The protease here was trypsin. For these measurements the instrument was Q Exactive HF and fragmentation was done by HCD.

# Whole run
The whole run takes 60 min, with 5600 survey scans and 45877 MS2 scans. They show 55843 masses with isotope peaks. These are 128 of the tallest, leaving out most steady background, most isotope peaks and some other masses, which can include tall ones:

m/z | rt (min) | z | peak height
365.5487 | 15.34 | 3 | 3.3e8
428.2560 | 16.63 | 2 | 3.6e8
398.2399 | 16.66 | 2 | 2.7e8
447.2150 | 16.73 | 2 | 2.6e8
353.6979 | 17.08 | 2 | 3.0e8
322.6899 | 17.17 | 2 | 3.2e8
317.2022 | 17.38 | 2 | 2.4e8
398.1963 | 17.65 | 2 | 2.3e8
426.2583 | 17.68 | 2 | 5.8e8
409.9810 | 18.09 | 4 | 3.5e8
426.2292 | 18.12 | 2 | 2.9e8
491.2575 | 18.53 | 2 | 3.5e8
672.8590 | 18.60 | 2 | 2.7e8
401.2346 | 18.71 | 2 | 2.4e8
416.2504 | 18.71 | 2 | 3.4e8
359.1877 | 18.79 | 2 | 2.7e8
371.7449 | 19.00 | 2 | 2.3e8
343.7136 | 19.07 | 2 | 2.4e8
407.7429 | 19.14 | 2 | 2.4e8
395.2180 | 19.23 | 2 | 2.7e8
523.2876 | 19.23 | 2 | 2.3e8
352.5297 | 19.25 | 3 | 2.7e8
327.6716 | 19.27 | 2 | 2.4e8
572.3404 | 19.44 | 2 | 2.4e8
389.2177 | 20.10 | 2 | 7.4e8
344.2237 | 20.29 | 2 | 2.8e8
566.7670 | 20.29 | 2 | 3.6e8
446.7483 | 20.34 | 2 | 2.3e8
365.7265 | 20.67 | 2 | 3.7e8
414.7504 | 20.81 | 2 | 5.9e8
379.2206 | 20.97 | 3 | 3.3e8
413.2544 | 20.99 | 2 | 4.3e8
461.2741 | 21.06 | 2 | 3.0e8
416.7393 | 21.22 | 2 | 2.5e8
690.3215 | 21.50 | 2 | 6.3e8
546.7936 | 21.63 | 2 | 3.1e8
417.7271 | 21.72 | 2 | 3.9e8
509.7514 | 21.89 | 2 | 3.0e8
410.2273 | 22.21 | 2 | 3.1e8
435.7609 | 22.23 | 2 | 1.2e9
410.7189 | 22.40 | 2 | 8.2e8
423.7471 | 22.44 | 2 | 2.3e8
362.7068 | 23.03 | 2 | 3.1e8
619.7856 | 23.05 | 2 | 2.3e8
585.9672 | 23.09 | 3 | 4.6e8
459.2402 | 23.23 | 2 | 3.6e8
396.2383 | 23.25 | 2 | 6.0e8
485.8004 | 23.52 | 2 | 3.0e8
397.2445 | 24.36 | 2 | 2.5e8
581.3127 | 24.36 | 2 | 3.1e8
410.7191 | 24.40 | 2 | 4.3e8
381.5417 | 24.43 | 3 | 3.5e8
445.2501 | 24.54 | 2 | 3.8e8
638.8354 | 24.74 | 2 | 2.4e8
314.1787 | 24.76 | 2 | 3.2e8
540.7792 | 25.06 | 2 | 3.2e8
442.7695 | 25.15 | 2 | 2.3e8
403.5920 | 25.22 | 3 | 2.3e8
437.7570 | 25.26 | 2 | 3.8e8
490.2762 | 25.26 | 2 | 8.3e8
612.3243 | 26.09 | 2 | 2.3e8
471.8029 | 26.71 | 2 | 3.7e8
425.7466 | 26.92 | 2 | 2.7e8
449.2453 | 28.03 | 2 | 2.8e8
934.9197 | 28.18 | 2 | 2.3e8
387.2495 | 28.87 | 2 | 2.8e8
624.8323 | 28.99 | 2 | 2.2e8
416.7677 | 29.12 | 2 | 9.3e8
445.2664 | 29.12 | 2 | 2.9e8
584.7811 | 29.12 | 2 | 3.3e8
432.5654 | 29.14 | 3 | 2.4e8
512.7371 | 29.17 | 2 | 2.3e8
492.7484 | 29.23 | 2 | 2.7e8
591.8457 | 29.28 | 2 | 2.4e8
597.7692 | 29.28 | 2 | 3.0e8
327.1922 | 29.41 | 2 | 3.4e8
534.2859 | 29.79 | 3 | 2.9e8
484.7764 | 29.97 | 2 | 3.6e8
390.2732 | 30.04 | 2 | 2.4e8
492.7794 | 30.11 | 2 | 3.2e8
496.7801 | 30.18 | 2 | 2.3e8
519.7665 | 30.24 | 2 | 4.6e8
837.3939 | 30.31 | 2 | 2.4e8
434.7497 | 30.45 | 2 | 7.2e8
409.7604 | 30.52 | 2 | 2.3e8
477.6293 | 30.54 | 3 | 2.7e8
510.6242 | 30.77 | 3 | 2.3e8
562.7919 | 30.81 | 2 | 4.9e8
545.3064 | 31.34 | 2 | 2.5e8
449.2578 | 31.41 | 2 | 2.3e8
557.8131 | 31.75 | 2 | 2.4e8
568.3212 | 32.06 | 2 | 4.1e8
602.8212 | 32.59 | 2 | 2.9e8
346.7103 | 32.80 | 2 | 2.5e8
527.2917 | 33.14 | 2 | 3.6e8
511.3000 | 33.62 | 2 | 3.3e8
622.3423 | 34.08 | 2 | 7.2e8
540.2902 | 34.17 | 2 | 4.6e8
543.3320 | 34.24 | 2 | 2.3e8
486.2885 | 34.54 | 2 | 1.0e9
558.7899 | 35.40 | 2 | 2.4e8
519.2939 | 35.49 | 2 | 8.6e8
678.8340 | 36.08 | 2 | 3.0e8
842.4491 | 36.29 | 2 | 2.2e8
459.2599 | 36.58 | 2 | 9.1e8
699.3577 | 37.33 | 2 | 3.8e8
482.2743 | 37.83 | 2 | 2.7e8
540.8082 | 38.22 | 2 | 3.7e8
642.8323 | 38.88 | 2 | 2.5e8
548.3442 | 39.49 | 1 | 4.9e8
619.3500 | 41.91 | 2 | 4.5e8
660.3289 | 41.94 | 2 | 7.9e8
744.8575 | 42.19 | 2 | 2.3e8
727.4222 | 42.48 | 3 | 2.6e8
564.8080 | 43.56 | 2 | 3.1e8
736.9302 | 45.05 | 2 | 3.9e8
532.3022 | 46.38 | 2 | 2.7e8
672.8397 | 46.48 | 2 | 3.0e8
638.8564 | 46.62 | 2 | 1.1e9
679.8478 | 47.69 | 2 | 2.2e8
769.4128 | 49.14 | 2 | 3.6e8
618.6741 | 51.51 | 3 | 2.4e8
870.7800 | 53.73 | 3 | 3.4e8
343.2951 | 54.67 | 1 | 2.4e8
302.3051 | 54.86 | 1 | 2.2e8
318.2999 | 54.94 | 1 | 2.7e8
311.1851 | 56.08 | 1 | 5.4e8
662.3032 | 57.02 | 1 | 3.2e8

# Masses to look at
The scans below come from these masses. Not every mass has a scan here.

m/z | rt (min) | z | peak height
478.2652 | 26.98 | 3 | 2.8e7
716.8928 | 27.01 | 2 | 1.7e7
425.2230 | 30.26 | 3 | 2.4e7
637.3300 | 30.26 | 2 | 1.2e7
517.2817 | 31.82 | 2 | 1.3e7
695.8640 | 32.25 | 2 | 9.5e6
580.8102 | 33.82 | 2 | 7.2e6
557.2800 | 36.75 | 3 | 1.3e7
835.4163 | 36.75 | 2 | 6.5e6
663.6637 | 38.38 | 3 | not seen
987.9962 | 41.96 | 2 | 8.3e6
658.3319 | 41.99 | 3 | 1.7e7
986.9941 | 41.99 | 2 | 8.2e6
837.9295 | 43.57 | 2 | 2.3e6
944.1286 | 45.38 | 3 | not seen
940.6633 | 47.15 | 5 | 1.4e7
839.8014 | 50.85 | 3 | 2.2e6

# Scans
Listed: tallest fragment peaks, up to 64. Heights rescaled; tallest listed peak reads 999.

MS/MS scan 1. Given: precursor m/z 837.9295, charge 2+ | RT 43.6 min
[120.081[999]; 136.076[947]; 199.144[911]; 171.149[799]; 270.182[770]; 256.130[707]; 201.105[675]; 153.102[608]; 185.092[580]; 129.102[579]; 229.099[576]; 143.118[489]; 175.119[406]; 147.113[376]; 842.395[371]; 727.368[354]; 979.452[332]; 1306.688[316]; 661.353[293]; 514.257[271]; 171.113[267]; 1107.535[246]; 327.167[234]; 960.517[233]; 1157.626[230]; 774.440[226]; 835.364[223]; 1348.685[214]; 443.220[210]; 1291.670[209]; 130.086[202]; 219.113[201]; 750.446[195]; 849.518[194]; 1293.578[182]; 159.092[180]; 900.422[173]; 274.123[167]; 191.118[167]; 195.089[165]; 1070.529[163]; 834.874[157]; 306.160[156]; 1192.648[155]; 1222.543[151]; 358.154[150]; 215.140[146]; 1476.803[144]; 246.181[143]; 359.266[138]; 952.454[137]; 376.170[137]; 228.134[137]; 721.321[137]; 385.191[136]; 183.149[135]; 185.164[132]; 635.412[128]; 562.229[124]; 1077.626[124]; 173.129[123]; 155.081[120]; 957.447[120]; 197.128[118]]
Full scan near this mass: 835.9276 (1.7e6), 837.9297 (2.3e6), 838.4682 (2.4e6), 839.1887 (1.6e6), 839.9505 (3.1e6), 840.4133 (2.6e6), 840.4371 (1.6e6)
Assigned peaks: 147.11 -> y1 +K; 661.35 -> y6; 774.44 -> y7 +L; 960.52 -> y8 +W; 1291.67 -> y11 +PSF; 1348.69 -> y12 +G; 185.09 -> b2 +[Acetyl]-AA; 256.13 -> b3 +A; 327.17 -> b4 +A; 129.10 -> y1-18; 130.09 -> y1-17; 228.13 -> a3; 120.08 -> F immonium; 159.09 -> W immonium
Rank 1: [Acetyl]-AAAAGPSFWLGNETLK
Estimated probability: 99%

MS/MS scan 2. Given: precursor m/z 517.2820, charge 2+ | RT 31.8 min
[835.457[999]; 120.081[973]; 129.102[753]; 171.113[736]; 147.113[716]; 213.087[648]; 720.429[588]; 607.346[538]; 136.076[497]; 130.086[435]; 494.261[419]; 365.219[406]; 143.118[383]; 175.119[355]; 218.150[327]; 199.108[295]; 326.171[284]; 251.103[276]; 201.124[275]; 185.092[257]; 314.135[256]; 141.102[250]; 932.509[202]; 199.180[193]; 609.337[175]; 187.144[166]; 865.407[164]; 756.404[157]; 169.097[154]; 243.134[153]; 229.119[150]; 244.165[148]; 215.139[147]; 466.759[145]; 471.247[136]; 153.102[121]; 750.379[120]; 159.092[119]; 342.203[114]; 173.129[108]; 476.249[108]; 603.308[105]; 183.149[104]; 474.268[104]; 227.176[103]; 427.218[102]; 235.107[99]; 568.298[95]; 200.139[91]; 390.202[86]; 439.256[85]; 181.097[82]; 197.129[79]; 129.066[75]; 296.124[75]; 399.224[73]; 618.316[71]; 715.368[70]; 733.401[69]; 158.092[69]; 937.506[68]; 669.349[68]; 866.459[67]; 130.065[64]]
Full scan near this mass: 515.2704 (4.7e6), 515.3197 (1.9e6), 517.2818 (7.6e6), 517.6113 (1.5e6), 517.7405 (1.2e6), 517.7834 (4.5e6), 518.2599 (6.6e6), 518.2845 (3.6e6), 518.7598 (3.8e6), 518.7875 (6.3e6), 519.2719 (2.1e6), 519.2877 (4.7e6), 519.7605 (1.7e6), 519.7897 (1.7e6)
Assigned peaks: 147.11 -> y1 +K; 218.15 -> y2 +A; 365.22 -> y3 +F; 494.26 -> y4 +E; 607.35 -> y5 +I; 720.43 -> y6 +L; 835.46 -> y7 +D; 932.51 -> y8 +P; 466.76 -> y8(2+); 199.11 -> b2 +TP; 314.14 -> b3 +D; 427.22 -> b4 +L; 669.35 -> b6 +IE; 129.10 -> y1-18; 130.09 -> y1-17; 200.14 -> y2-18; 201.12 -> y2-17; 476.25 -> y4-18; 181.10 -> b2-18; 296.12 -> b3-18; 171.11 -> a2; 399.22 -> a4; 185.09 -> int(PD-28); 199.18 -> int(LI-28); 213.09 -> int(PD); 215.14 -> int(IE-28); 227.18 -> int(LI); 229.12 -> int(DL); 243.13 -> int(IE); 326.17 -> int(PDL); 342.20 -> int(DLI); 390.20 -> int(IEF); 439.26 -> int(PDLI); 471.25 -> int(DLIE); 568.30 -> int(PDLIE); 715.37 -> int(PDLIEF); 120.08 -> F immonium
Rank 1: TPDLIEFAK
Estimated probability: 99%

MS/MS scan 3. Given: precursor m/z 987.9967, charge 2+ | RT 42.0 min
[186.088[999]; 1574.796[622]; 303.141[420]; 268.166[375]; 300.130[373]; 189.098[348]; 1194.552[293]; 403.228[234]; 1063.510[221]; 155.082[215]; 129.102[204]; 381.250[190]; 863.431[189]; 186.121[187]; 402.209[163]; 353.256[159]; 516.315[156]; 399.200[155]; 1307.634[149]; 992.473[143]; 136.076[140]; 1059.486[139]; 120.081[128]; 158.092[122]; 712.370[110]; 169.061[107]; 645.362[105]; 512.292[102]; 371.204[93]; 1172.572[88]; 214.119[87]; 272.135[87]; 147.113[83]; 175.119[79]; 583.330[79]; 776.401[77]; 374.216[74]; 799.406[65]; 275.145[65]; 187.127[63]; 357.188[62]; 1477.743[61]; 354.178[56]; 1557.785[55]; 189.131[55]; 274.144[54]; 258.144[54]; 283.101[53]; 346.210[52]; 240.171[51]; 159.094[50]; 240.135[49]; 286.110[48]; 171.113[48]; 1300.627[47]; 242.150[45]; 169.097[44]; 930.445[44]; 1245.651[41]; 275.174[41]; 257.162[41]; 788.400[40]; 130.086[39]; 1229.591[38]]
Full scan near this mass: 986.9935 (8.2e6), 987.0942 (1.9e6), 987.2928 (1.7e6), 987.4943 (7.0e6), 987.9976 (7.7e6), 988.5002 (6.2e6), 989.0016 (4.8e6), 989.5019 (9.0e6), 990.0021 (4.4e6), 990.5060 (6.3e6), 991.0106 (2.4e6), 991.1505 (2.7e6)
Assigned peaks: 147.11 -> y1 +K; 275.17 -> y2 +Q; 346.21 -> y3 +A; 403.23 -> y4 +G; 516.32 -> y5 +L; 645.36 -> y6 +E; 776.40 -> y7 +M; 863.43 -> y8 +S; 992.47 -> y9 +E; 1063.51 -> y10 +A; 1194.55 -> y11 +M; 1307.63 -> y12 +I; 1477.74 -> y14 +GL; 1574.80 -> y15 +P; 186.09 -> b2 +NA; 300.13 -> b3 +N; 399.20 -> b4 +V; 129.10 -> y1-18; 130.09 -> y1-17; 257.16 -> y2-18; 258.14 -> y2-17; 169.06 -> b2-17; 283.10 -> b3-17; 158.09 -> a2; 272.14 -> a3; 371.20 -> a4; 155.08 -> int(PG); 171.11 -> int(GL); 214.12 -> int(NV); 242.15 -> int(LGA); 268.17 -> int(PGL); 381.25 -> int(PGLI); 512.29 -> int(PGLIM); 583.33 -> int(PGLIMA)
Rank 1: NANVPGLIMAESMELGAQK via the M+2 peak
Estimated probability: 99%

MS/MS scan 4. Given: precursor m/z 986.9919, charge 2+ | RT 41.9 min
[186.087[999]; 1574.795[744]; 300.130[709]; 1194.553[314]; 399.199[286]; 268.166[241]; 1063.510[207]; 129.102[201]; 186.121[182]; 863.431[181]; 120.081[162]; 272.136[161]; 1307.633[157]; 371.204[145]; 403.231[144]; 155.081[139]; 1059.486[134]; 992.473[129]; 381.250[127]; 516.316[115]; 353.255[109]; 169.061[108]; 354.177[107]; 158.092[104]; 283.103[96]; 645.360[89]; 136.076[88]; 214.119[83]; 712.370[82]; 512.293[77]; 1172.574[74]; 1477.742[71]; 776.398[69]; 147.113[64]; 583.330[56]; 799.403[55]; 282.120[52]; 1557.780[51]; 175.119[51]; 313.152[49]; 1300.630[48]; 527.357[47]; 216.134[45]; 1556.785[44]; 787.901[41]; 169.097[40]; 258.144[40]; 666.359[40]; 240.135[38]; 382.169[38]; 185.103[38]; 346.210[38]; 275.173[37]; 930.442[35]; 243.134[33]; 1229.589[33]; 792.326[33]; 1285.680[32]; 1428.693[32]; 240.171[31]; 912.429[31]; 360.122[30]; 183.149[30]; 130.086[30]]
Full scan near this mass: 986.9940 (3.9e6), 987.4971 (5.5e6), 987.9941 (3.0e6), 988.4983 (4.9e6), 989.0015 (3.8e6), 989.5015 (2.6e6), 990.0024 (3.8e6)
Assigned peaks: 147.11 -> y1 +K; 275.17 -> y2 +Q; 346.21 -> y3 +A; 403.23 -> y4 +G; 516.32 -> y5 +L; 645.36 -> y6 +E; 776.40 -> y7 +M; 863.43 -> y8 +S; 992.47 -> y9 +E; 1063.51 -> y10 +A; 1194.55 -> y11 +M; 1307.63 -> y12 +I; 1477.74 -> y14 +GL; 1574.80 -> y15 +P; 787.90 -> y15(2+); 186.09 -> b2 +NA; 300.13 -> b3 +N; 399.20 -> b4 +V; 666.36 -> b7 +PGL; 129.10 -> y1-18; 130.09 -> y1-17; 258.14 -> y2-17; 1556.79 -> y15-18; 1557.78 -> y15-17; 169.06 -> b2-17; 282.12 -> b3-18; 283.10 -> b3-17; 382.17 -> b4-17; 158.09 -> a2; 272.14 -> a3; 371.20 -> a4; 155.08 -> int(PG); 214.12 -> int(NV); 243.13 -> int(EL); 268.17 -> int(PGL); 381.25 -> int(PGLI); 512.29 -> int(PGLIM); 583.33 -> int(PGLIMA)
Rank 1: NANVPGLIMAESMELGAQK
Estimated probability: 99%

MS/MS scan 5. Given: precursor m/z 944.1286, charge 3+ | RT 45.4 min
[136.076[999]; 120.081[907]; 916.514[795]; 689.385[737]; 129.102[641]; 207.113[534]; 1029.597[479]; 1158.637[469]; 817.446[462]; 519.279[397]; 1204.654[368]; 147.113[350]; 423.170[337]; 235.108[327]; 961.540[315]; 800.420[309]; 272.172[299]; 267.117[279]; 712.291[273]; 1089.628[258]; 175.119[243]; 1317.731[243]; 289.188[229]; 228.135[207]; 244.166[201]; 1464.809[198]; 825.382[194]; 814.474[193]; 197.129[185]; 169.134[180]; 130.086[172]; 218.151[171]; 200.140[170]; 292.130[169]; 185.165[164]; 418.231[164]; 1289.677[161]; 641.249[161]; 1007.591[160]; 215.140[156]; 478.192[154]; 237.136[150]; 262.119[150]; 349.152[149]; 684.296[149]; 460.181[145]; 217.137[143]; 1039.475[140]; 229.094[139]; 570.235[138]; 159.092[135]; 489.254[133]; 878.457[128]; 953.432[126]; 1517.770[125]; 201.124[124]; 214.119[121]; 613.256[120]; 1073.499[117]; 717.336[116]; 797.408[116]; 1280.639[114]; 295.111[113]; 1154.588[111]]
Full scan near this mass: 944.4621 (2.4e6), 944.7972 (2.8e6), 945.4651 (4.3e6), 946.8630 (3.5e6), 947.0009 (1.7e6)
Assigned peaks: 147.11 -> y1 +K; 218.15 -> y2 +A; 289.19 -> y3 +A; 418.23 -> y4 +E; 519.28 -> y5 +T; 689.39 -> y7 +GI; 817.45 -> y8 +Q; 916.51 -> y9 +V; 1029.60 -> y10 +I; 1158.64 -> y11 +E; 1289.68 -> y12 +M; 1517.77 -> y14 +NN; 235.11 -> b2 +AY; 478.19 -> b5 +EGG; 712.29 -> b7 +YA; 825.38 -> b8 +I; 953.43 -> b10 +GA; 129.10 -> y1-18; 130.09 -> y1-17; 200.14 -> y2-18; 201.12 -> y2-17; 800.42 -> y8-17; 460.18 -> b5-18; 207.11 -> a2; 684.30 -> a7; 197.13 -> int(IT-18); 214.12 -> int(NV); 215.14 -> int(IT); 228.14 -> int(VQ); 229.09 -> int(NN); 262.12 -> int(FN); 292.13 -> int(GYA); 349.15 -> int(GGYA); 120.08 -> F immonium; 136.08 -> Y immonium
Rank 1: AYEGGYAIGAFNVNNMEIVQGITEAAK
Estimated probability: 99%

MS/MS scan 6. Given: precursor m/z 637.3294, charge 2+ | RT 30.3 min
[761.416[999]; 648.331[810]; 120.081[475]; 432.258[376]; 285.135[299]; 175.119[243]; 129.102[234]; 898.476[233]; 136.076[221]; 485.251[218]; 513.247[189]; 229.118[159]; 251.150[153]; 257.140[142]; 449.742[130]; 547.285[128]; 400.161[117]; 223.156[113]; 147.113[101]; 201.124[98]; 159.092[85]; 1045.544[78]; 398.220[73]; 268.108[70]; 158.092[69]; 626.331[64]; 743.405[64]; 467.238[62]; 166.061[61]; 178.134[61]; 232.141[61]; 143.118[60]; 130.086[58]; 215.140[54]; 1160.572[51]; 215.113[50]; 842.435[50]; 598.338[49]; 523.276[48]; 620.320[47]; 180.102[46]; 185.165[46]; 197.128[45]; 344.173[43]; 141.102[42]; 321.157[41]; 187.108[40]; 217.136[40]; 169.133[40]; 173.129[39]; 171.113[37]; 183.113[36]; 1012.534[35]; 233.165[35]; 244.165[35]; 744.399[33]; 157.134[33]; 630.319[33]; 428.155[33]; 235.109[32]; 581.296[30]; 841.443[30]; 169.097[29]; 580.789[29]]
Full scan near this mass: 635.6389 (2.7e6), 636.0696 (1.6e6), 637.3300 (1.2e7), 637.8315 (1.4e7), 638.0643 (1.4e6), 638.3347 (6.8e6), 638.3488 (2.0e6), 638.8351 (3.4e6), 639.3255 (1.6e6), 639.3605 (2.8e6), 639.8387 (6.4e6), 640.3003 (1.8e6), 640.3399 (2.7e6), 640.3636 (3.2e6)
Assigned peaks: 175.12 -> y1 +R; 232.14 -> y2 +G; 432.26 -> y4 +SI; 547.29 -> y5 +D; 648.33 -> y6 +T; 761.42 -> y7 +L; 898.48 -> y8 +H; 449.74 -> y8(2+); 1045.54 -> y9 +F; 523.28 -> y9(2+); 1160.57 -> y10 +D; 580.79 -> y10(2+); 229.12 -> b2 +ID; 513.25 -> b4 +FH; 626.33 -> b5 +L; 158.09 -> y1-17; 215.11 -> y2-17; 630.32 -> y6-18; 743.41 -> y7-18; 201.12 -> a2; 485.25 -> a4; 598.34 -> a5; 143.12 -> int(IG-28); 171.11 -> int(IG); 197.13 -> int(LT-18); 215.14 -> int(LT); 223.16 -> int(HL-28); 251.15 -> int(HL); 257.14 -> int(FH-28); 285.14 -> int(FH); 398.22 -> int(FHL); 400.16 -> int(DFH); 120.08 -> F immonium; 581.30 -> y10(2+) 13C
Rank 1: IDFHLTDSIGR
Estimated probability: 99%

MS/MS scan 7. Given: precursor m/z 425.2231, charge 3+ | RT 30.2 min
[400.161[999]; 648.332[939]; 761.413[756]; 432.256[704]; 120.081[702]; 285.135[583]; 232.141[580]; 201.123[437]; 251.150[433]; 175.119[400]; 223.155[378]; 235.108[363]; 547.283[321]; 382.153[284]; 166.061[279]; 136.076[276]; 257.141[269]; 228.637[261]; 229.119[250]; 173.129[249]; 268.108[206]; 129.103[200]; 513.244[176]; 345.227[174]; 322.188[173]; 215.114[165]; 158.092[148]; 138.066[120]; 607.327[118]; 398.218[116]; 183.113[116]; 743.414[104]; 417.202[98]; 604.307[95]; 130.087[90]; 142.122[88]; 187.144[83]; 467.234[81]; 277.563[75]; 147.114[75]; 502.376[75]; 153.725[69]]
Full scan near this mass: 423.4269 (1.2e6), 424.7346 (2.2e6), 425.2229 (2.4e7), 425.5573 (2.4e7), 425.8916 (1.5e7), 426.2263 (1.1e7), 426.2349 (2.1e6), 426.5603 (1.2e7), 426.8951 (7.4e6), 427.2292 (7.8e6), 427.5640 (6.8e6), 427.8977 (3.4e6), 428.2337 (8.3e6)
The same neutral mass as scan 6, at another charge and at about the same time. Recurring here: that scan's b2, b4, y1, y2, y4, y5, y6 and y7.
Assigned peaks: 175.12 -> y1 +R; 232.14 -> y2 +G; 345.23 -> y3 +I; 432.26 -> y4 +S; 547.28 -> y5 +D; 648.33 -> y6 +T; 761.41 -> y7 +L; 229.12 -> b2 +ID; 513.24 -> b4 +FH; 158.09 -> y1-17; 215.11 -> y2-17; 201.12 -> a2; 223.16 -> int(HL-28); 251.15 -> int(HL); 257.14 -> int(FH-28); 285.14 -> int(FH); 398.22 -> int(FHL); 400.16 -> int(DFH); 120.08 -> F immonium
Rank 1: IDFHLTDSIGR
Estimated probability: 99%

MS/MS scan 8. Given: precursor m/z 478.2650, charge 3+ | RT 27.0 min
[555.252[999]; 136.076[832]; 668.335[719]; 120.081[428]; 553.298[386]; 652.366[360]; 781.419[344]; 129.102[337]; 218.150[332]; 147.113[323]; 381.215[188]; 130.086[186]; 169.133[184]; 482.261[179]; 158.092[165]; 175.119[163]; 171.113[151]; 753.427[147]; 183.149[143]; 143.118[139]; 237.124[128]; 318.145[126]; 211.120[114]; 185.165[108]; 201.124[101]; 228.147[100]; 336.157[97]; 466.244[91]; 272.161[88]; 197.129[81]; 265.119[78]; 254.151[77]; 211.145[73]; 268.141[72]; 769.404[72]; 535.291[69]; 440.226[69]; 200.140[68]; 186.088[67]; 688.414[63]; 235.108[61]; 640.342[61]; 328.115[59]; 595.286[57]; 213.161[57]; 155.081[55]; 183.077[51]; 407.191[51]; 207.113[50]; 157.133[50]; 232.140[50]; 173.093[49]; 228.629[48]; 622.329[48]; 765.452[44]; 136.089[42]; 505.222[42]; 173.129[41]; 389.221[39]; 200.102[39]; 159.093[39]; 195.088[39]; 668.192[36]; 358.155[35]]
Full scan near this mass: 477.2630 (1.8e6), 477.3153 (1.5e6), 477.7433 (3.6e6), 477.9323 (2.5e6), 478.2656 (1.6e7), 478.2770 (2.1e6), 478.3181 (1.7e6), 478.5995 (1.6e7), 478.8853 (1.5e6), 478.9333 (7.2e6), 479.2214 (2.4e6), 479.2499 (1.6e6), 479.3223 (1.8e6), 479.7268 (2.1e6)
Assigned peaks: 147.11 -> y1 +K; 218.15 -> y2 +A; 381.22 -> y3 +Y; 482.26 -> y4 +T; 553.30 -> y5 +A; 652.37 -> y6 +V; 765.45 -> y7 +L; 228.15 -> b2 +AR; 440.23 -> b4 +PD; 555.25 -> b5 +D; 668.34 -> b6 +L; 781.42 -> b7 +L; 129.10 -> y1-18; 130.09 -> y1-17; 200.14 -> y2-18; 201.12 -> y2-17; 535.29 -> y5-18; 211.12 -> b2-17; 640.34 -> a6; 753.43 -> a7; 143.12 -> int(VA-28); 155.08 -> int(AT-18); 171.11 -> int(VA); 173.09 -> int(AT); 185.17 -> int(LV-28); 207.11 -> int(YA-28); 213.16 -> int(LV); 235.11 -> int(YA); 237.12 -> int(TY-28); 254.15 -> int(VAT-18); 265.12 -> int(TY); 272.16 -> int(VAT); 318.15 -> int(ATY-18); 328.12 -> int(PDD); 336.16 -> int(ATY); 407.19 -> int(ATYA); 136.08 -> Y immonium
Rank 1: ARPDDLLVATYAK
Estimated probability: 99%

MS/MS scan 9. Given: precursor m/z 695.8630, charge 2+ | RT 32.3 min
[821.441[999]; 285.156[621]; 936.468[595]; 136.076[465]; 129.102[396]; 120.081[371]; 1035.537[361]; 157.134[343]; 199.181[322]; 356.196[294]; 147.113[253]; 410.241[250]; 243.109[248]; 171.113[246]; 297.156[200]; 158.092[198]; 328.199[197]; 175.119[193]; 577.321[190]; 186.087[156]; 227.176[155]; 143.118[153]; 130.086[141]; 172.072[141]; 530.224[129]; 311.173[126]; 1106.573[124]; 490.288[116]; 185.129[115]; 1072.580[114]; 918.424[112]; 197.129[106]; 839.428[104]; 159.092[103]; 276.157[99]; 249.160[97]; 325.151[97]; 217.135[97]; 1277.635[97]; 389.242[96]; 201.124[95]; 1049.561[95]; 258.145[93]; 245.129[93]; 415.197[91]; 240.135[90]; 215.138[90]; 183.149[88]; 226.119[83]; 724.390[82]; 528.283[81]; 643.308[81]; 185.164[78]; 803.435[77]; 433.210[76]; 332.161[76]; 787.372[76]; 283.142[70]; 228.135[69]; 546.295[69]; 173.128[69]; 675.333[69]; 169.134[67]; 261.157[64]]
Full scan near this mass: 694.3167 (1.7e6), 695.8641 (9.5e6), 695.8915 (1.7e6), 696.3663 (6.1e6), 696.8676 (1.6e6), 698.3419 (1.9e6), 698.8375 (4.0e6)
Assigned peaks: 147.11 -> y1 +K; 276.16 -> y2 +E; 389.24 -> y3 +I; 490.29 -> y4 +T; 577.32 -> y5 +S; 724.39 -> y6 +F; 821.44 -> y7 +P; 936.47 -> y8 +D; 1035.54 -> y9 +V; 1106.57 -> y10 +A; 1277.64 -> y12 +GN; 171.11 -> b2 +LG; 285.16 -> b3 +N; 356.20 -> b4 +A; 129.10 -> y1-18; 130.09 -> y1-17; 258.15 -> y2-18; 803.44 -> y7-18; 143.12 -> a2; 328.20 -> a4; 158.09 -> int(NA-28); 172.07 -> int(GN); 186.09 -> int(NA); 197.13 -> int(TI-18); 215.14 -> int(TI); 217.14 -> int(PF-28); 243.11 -> int(GNA); 245.13 -> int(PF); 332.16 -> int(PFS); 433.21 -> int(PFST); 546.30 -> int(PFSTI); 675.33 -> int(PFSTIE); 120.08 -> F immonium
Rank 1: LGNAVDPFSTIEK
Estimated probability: 75%

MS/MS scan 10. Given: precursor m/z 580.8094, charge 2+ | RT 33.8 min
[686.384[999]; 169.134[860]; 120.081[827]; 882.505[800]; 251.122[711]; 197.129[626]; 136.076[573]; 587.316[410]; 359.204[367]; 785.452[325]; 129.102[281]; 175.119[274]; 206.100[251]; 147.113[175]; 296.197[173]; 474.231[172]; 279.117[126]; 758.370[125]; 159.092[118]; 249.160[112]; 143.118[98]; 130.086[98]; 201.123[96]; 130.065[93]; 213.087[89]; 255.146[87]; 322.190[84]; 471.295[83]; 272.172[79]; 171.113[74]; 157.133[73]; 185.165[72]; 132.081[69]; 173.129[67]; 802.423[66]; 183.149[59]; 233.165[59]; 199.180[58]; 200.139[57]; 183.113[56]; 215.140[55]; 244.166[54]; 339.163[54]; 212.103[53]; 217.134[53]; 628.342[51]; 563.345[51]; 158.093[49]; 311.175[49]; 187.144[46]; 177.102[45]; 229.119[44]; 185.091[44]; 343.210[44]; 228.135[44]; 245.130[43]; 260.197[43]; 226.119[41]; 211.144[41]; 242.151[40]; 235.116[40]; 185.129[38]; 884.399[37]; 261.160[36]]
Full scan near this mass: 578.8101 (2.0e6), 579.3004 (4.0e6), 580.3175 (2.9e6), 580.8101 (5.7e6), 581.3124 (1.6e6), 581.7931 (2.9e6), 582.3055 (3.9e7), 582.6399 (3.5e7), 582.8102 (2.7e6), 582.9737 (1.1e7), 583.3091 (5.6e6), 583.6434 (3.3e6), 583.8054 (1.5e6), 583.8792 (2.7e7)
Assigned peaks: 175.12 -> y1 +R; 272.17 -> y2 +P; 359.20 -> y3 +S; 474.23 -> y4 +D; 587.32 -> y5 +L; 686.38 -> y6 +V; 785.45 -> y7 +V; 882.51 -> y8 +P; 279.12 -> b2 +MF; 802.42 -> b7; 158.09 -> y1-17; 255.15 -> y2-17; 251.12 -> a2; 169.13 -> int(PV-28); 185.09 -> int(SP); 197.13 -> int(PV); 201.12 -> int(LD-28); 217.13 -> int(FP-28); 229.12 -> int(LD); 245.13 -> int(FP); 296.20 -> int(PVV); 120.08 -> F immonium
Rank 1: MFPVVLDSPR
Estimated probability: 99%

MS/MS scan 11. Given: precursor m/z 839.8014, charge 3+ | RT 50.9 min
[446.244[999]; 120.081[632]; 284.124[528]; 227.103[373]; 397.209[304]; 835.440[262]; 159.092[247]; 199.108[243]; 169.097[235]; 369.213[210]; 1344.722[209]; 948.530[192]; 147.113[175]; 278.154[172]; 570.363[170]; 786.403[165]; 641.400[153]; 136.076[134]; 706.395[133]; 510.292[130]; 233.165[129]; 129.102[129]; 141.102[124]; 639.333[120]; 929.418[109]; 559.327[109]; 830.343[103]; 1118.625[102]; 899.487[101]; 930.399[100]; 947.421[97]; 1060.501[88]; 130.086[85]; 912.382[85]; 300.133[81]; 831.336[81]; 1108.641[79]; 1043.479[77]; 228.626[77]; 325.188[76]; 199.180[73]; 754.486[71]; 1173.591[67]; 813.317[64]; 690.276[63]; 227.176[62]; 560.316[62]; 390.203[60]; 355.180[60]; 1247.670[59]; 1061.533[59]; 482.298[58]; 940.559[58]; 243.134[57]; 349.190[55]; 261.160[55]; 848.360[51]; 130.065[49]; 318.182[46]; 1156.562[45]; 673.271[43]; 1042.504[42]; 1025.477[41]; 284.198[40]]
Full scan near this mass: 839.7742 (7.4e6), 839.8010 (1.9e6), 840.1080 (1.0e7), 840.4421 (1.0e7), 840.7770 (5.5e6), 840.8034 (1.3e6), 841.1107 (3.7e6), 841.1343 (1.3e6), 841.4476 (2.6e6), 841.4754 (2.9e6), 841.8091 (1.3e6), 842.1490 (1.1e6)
Assigned peaks: 147.11 -> y1 +K; 570.36 -> y5; 641.40 -> y6 +A; 754.49 -> y7 +L; 940.56 -> y8 +W; 261.16 -> b2 +FI; 318.18 -> b3 +G; 129.10 -> y1-18; 130.09 -> y1-17; 233.17 -> a2; 284.20 -> int(IGI); 325.19 -> int(PVQ); 355.18 -> int(PAW); 120.08 -> F immonium; 136.08 -> Y immonium; 159.09 -> W immonium
Rank 1: FIGILIENYAGAFPAWLAPVQVK
Estimated probability: 90%

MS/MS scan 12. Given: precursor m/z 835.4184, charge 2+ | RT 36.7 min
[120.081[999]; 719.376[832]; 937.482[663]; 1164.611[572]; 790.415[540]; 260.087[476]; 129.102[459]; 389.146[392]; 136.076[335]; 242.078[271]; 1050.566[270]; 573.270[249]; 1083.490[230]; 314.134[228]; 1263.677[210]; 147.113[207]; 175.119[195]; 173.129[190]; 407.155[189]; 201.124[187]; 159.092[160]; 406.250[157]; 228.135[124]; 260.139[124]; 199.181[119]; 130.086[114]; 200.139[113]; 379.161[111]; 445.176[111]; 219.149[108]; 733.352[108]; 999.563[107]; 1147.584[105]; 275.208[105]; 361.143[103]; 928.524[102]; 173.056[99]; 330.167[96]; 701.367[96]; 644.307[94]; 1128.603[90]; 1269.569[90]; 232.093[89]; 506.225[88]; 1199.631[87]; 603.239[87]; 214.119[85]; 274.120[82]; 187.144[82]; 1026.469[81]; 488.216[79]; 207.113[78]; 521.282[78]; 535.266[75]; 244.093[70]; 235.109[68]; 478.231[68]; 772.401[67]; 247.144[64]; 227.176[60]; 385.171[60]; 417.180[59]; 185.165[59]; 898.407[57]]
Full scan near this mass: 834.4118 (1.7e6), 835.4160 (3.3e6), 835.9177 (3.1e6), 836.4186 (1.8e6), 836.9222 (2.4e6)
Assigned peaks: 147.11 -> y1 +K; 275.21 -> y2 +K; 406.25 -> y3 +M; 719.38 -> y6 +PTD; 790.42 -> y7 +A; 937.48 -> y8 +F; 1050.57 -> y9 +L; 1164.61 -> y10 +N; 1263.68 -> y11 +V; 173.06 -> b2 +DG; 260.09 -> b3 +S; 407.16 -> b4 +F; 506.23 -> b5 +V; 733.35 -> b7 +NL; 129.10 -> y1-18; 130.09 -> y1-17; 701.37 -> y6-18; 772.40 -> y7-18; 1147.58 -> y10-17; 242.08 -> b3-18; 389.15 -> b4-18; 488.22 -> b5-18; 603.24 -> b6-17; 232.09 -> a3; 379.16 -> a4; 478.23 -> a5; 200.14 -> int(NL-28); 207.11 -> int(SF-28); 214.12 -> int(VN); 219.15 -> int(FV-28); 228.14 -> int(NL); 235.11 -> int(SF); 247.14 -> int(FV); 314.13 -> int(PTD); 385.17 -> int(APTD); 445.18 -> int(PTDM); 573.27 -> int(PTDMK); 120.08 -> F immonium
Rank 1: DGSFVNLFAPTDMKK
Estimated probability: 99%

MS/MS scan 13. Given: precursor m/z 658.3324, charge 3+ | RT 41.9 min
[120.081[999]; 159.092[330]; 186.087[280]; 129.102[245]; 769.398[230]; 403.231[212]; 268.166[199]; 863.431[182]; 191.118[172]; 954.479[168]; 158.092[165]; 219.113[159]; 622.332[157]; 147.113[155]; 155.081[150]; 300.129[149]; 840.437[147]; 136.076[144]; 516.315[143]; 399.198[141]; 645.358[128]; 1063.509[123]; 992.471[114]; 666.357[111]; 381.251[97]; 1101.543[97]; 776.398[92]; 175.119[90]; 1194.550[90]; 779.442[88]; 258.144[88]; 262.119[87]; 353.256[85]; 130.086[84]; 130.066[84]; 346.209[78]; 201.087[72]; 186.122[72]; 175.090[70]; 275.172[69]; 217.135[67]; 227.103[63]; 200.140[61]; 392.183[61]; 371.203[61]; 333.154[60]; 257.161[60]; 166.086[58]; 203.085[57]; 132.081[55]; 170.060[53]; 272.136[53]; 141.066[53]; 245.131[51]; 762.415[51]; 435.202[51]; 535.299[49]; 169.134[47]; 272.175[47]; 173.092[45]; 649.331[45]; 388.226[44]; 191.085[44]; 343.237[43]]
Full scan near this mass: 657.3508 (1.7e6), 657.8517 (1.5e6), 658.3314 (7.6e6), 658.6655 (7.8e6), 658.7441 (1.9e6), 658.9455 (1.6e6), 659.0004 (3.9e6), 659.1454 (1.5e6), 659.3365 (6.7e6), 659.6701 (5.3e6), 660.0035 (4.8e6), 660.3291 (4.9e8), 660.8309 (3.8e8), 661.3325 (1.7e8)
The same neutral mass as scan 4, in a different charge state and at about the same time. The peaks in common include scan 4's y4, y5, y6, y7, y8, y9, y10 and y11.
Assigned peaks: 147.11 -> y1 +K; 275.17 -> y2 +Q; 346.21 -> y3 +A; 403.23 -> y4 +G; 516.32 -> y5 +L; 645.36 -> y6 +E; 776.40 -> y7 +M; 863.43 -> y8 +S; 992.47 -> y9 +E; 1063.51 -> y10 +A; 1194.55 -> y11 +M; 186.09 -> b2 +NA; 300.13 -> b3 +N; 399.20 -> b4 +V; 666.36 -> b7 +PGL; 779.44 -> b8 +I; 129.10 -> y1-18; 130.09 -> y1-17; 257.16 -> y2-18; 258.14 -> y2-17; 649.33 -> b7-17; 762.42 -> b8-17; 158.09 -> a2; 272.14 -> a3; 371.20 -> a4; 268.17 -> int(PGL); 381.25 -> int(PGLI)
Rank 1: NANVPGLIMAESMELGAQK
Estimated probability: 99%

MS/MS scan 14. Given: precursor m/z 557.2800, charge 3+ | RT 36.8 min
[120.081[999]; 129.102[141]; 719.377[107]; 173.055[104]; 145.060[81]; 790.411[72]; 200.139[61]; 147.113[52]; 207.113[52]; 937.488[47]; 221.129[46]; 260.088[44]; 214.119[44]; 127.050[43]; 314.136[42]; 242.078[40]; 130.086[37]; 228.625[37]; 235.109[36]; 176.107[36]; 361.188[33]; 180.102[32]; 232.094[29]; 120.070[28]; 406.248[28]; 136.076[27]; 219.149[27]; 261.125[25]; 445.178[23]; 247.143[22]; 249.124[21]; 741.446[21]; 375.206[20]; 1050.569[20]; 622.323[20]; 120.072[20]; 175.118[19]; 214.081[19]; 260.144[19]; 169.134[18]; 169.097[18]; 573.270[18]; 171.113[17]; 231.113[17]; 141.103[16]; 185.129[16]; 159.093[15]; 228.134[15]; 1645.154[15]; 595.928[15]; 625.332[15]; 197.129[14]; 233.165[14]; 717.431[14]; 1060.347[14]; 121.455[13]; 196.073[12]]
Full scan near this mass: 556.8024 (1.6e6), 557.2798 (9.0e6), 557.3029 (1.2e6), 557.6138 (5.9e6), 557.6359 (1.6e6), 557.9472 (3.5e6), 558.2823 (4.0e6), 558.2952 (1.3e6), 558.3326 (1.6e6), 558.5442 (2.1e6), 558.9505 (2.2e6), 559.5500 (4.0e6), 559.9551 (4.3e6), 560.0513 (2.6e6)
Same neutral mass as scan 12, at another charge and at about the same time. Recurring here: that scan's b2, b3, y1, y3, y6, y7, y8 and y9.
Assigned peaks: 147.11 -> y1 +K; 406.25 -> y3 +MK; 622.32 -> y5 +TD; 719.38 -> y6 +P; 790.41 -> y7 +A; 937.49 -> y8 +F; 1050.57 -> y9 +L; 173.06 -> b2 +DG; 260.09 -> b3 +S; 129.10 -> y1-18; 130.09 -> y1-17; 242.08 -> b3-18; 145.06 -> a2; 232.09 -> a3; 141.10 -> int(AP-28); 169.10 -> int(AP); 200.14 -> int(NL-28); 207.11 -> int(SF-28); 214.12 -> int(VN); 219.15 -> int(FV-28); 228.13 -> int(NL); 235.11 -> int(SF); 247.14 -> int(FV); 260.14 -> int(MK); 314.14 -> int(PTD); 361.19 -> int(FVN); 375.21 -> int(NLF); 445.18 -> int(PTDM); 573.27 -> int(PTDMK); 120.08 -> F immonium
Rank 1: DGSFVNLFAPTDMKK
Estimated probability: 99%

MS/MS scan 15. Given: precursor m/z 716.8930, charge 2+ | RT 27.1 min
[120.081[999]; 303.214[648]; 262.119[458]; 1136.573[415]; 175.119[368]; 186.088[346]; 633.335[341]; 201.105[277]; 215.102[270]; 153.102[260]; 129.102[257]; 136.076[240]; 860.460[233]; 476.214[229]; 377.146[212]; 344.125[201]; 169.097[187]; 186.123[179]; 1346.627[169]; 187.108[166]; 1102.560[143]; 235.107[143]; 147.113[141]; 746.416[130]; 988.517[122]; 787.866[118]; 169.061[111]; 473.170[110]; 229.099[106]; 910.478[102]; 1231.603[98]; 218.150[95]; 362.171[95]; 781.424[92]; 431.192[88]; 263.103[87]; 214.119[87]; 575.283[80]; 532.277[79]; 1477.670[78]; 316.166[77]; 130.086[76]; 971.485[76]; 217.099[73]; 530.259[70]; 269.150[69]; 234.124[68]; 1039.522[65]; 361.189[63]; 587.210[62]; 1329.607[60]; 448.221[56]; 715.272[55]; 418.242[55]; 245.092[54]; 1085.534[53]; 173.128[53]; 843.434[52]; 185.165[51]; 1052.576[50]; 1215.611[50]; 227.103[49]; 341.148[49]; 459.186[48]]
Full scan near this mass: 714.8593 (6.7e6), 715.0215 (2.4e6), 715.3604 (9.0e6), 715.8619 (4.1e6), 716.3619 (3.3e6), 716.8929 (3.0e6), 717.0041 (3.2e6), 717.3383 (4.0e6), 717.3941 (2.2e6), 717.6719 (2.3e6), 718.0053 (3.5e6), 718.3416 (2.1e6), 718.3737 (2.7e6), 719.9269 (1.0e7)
Same neutral mass as scan 8, at another charge and at about the same time. Shared peaks include that scan's b7, y1 and y2.
Assigned peaks: 147.11 -> y1 +K; 218.15 -> y2 +A; 781.42 -> b7; 1052.58 -> b10 +VAT; 129.10 -> y1-18; 130.09 -> y1-17; 136.08 -> Y immonium
Rank 1: ARPDDLLVATYAK
Estimated probability: 90%
Probably mixed in: VDFNVPMDENQNITNDKR (3+), giving 175.12 -> y1; 215.10 -> b2; 303.21 -> y2; 362.17 -> b3; 418.24 -> y3; 476.21 -> b4; 575.28 -> b5; 633.34 -> y5; 746.42 -> y6; 860.46 -> y7; 988.52 -> y8; 1102.56 -> y9; 1231.60 -> y10; 1346.63 -> y11; 1477.67 -> y12

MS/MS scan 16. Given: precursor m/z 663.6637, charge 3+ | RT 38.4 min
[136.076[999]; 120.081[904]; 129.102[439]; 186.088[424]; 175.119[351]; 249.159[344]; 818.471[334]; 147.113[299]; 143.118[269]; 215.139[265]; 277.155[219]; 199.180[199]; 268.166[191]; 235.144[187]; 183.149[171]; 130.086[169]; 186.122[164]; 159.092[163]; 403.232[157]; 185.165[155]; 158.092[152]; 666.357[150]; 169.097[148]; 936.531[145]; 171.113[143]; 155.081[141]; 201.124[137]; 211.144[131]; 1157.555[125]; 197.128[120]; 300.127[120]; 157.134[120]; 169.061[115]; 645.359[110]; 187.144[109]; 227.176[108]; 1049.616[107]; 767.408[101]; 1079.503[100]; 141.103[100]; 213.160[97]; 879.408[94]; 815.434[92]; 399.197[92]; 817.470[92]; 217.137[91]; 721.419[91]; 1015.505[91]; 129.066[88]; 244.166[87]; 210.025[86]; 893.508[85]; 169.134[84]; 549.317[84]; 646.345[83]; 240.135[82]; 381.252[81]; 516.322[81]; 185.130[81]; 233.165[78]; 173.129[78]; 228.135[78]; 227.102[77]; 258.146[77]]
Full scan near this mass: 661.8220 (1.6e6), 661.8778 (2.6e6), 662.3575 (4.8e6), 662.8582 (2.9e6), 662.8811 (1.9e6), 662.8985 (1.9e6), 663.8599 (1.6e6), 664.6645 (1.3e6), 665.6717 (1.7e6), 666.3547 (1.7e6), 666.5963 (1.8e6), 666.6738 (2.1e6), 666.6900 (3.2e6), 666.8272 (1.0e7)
Relative to scan 13, the neutral mass is about 15.99 Da heavier. The peaks in common include scan 13's b2, b3, b4, b7, y1, y4, y5 and y6. Shifted by that mass: scan 13's y8 to 879.41, y10 to 1079.50.
Assigned peaks: 147.11 -> y1 +K; 403.23 -> y4 +GAQ; 516.32 -> y5 +L; 645.36 -> y6 +E; 879.41 -> y8 +SM[Oxidation]; 1079.50 -> y10 +AE; 186.09 -> b2 +NA; 300.13 -> b3 +N; 399.20 -> b4 +V; 666.36 -> b7 +PGL; 129.10 -> y1-18; 130.09 -> y1-17; 258.15 -> y2-17; 1015.51 -> y10-64; 169.06 -> b2-17; 158.09 -> a2
Rank 1: NANVPGLIMAESM[Oxidation]ELGAQK
Estimated probability: 90%
Alternatives: NANVPGLIM[Oxidation]AESMELGAQK (confidence 5%)
The fragments leave the site open.

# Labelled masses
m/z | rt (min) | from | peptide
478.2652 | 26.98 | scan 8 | ARPDDLLVATYAK
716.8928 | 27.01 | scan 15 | ARPDDLLVATYAK
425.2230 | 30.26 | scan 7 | IDFHLTDSIGR
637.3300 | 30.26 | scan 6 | IDFHLTDSIGR
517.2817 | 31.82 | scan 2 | TPDLIEFAK
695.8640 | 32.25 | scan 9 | LGNAVDPFSTIEK (uncertain)
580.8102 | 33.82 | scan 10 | MFPVVLDSPR
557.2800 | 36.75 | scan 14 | DGSFVNLFAPTDMKK
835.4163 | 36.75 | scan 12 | DGSFVNLFAPTDMKK
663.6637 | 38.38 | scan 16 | NANVPGLIMAESM[Oxidation]ELGAQK (site uncertain)
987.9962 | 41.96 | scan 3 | NANVPGLIMAESMELGAQK via the M+2 peak
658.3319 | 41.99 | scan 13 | NANVPGLIMAESMELGAQK
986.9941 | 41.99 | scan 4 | NANVPGLIMAESMELGAQK
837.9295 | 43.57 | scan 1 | [Acetyl]-AAAAGPSFWLGNETLK
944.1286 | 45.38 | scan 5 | AYEGGYAIGAFNVNNMEIVQGITEAAK
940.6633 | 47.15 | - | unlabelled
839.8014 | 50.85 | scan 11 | FIGILIENYAGAFPAWLAPVQVK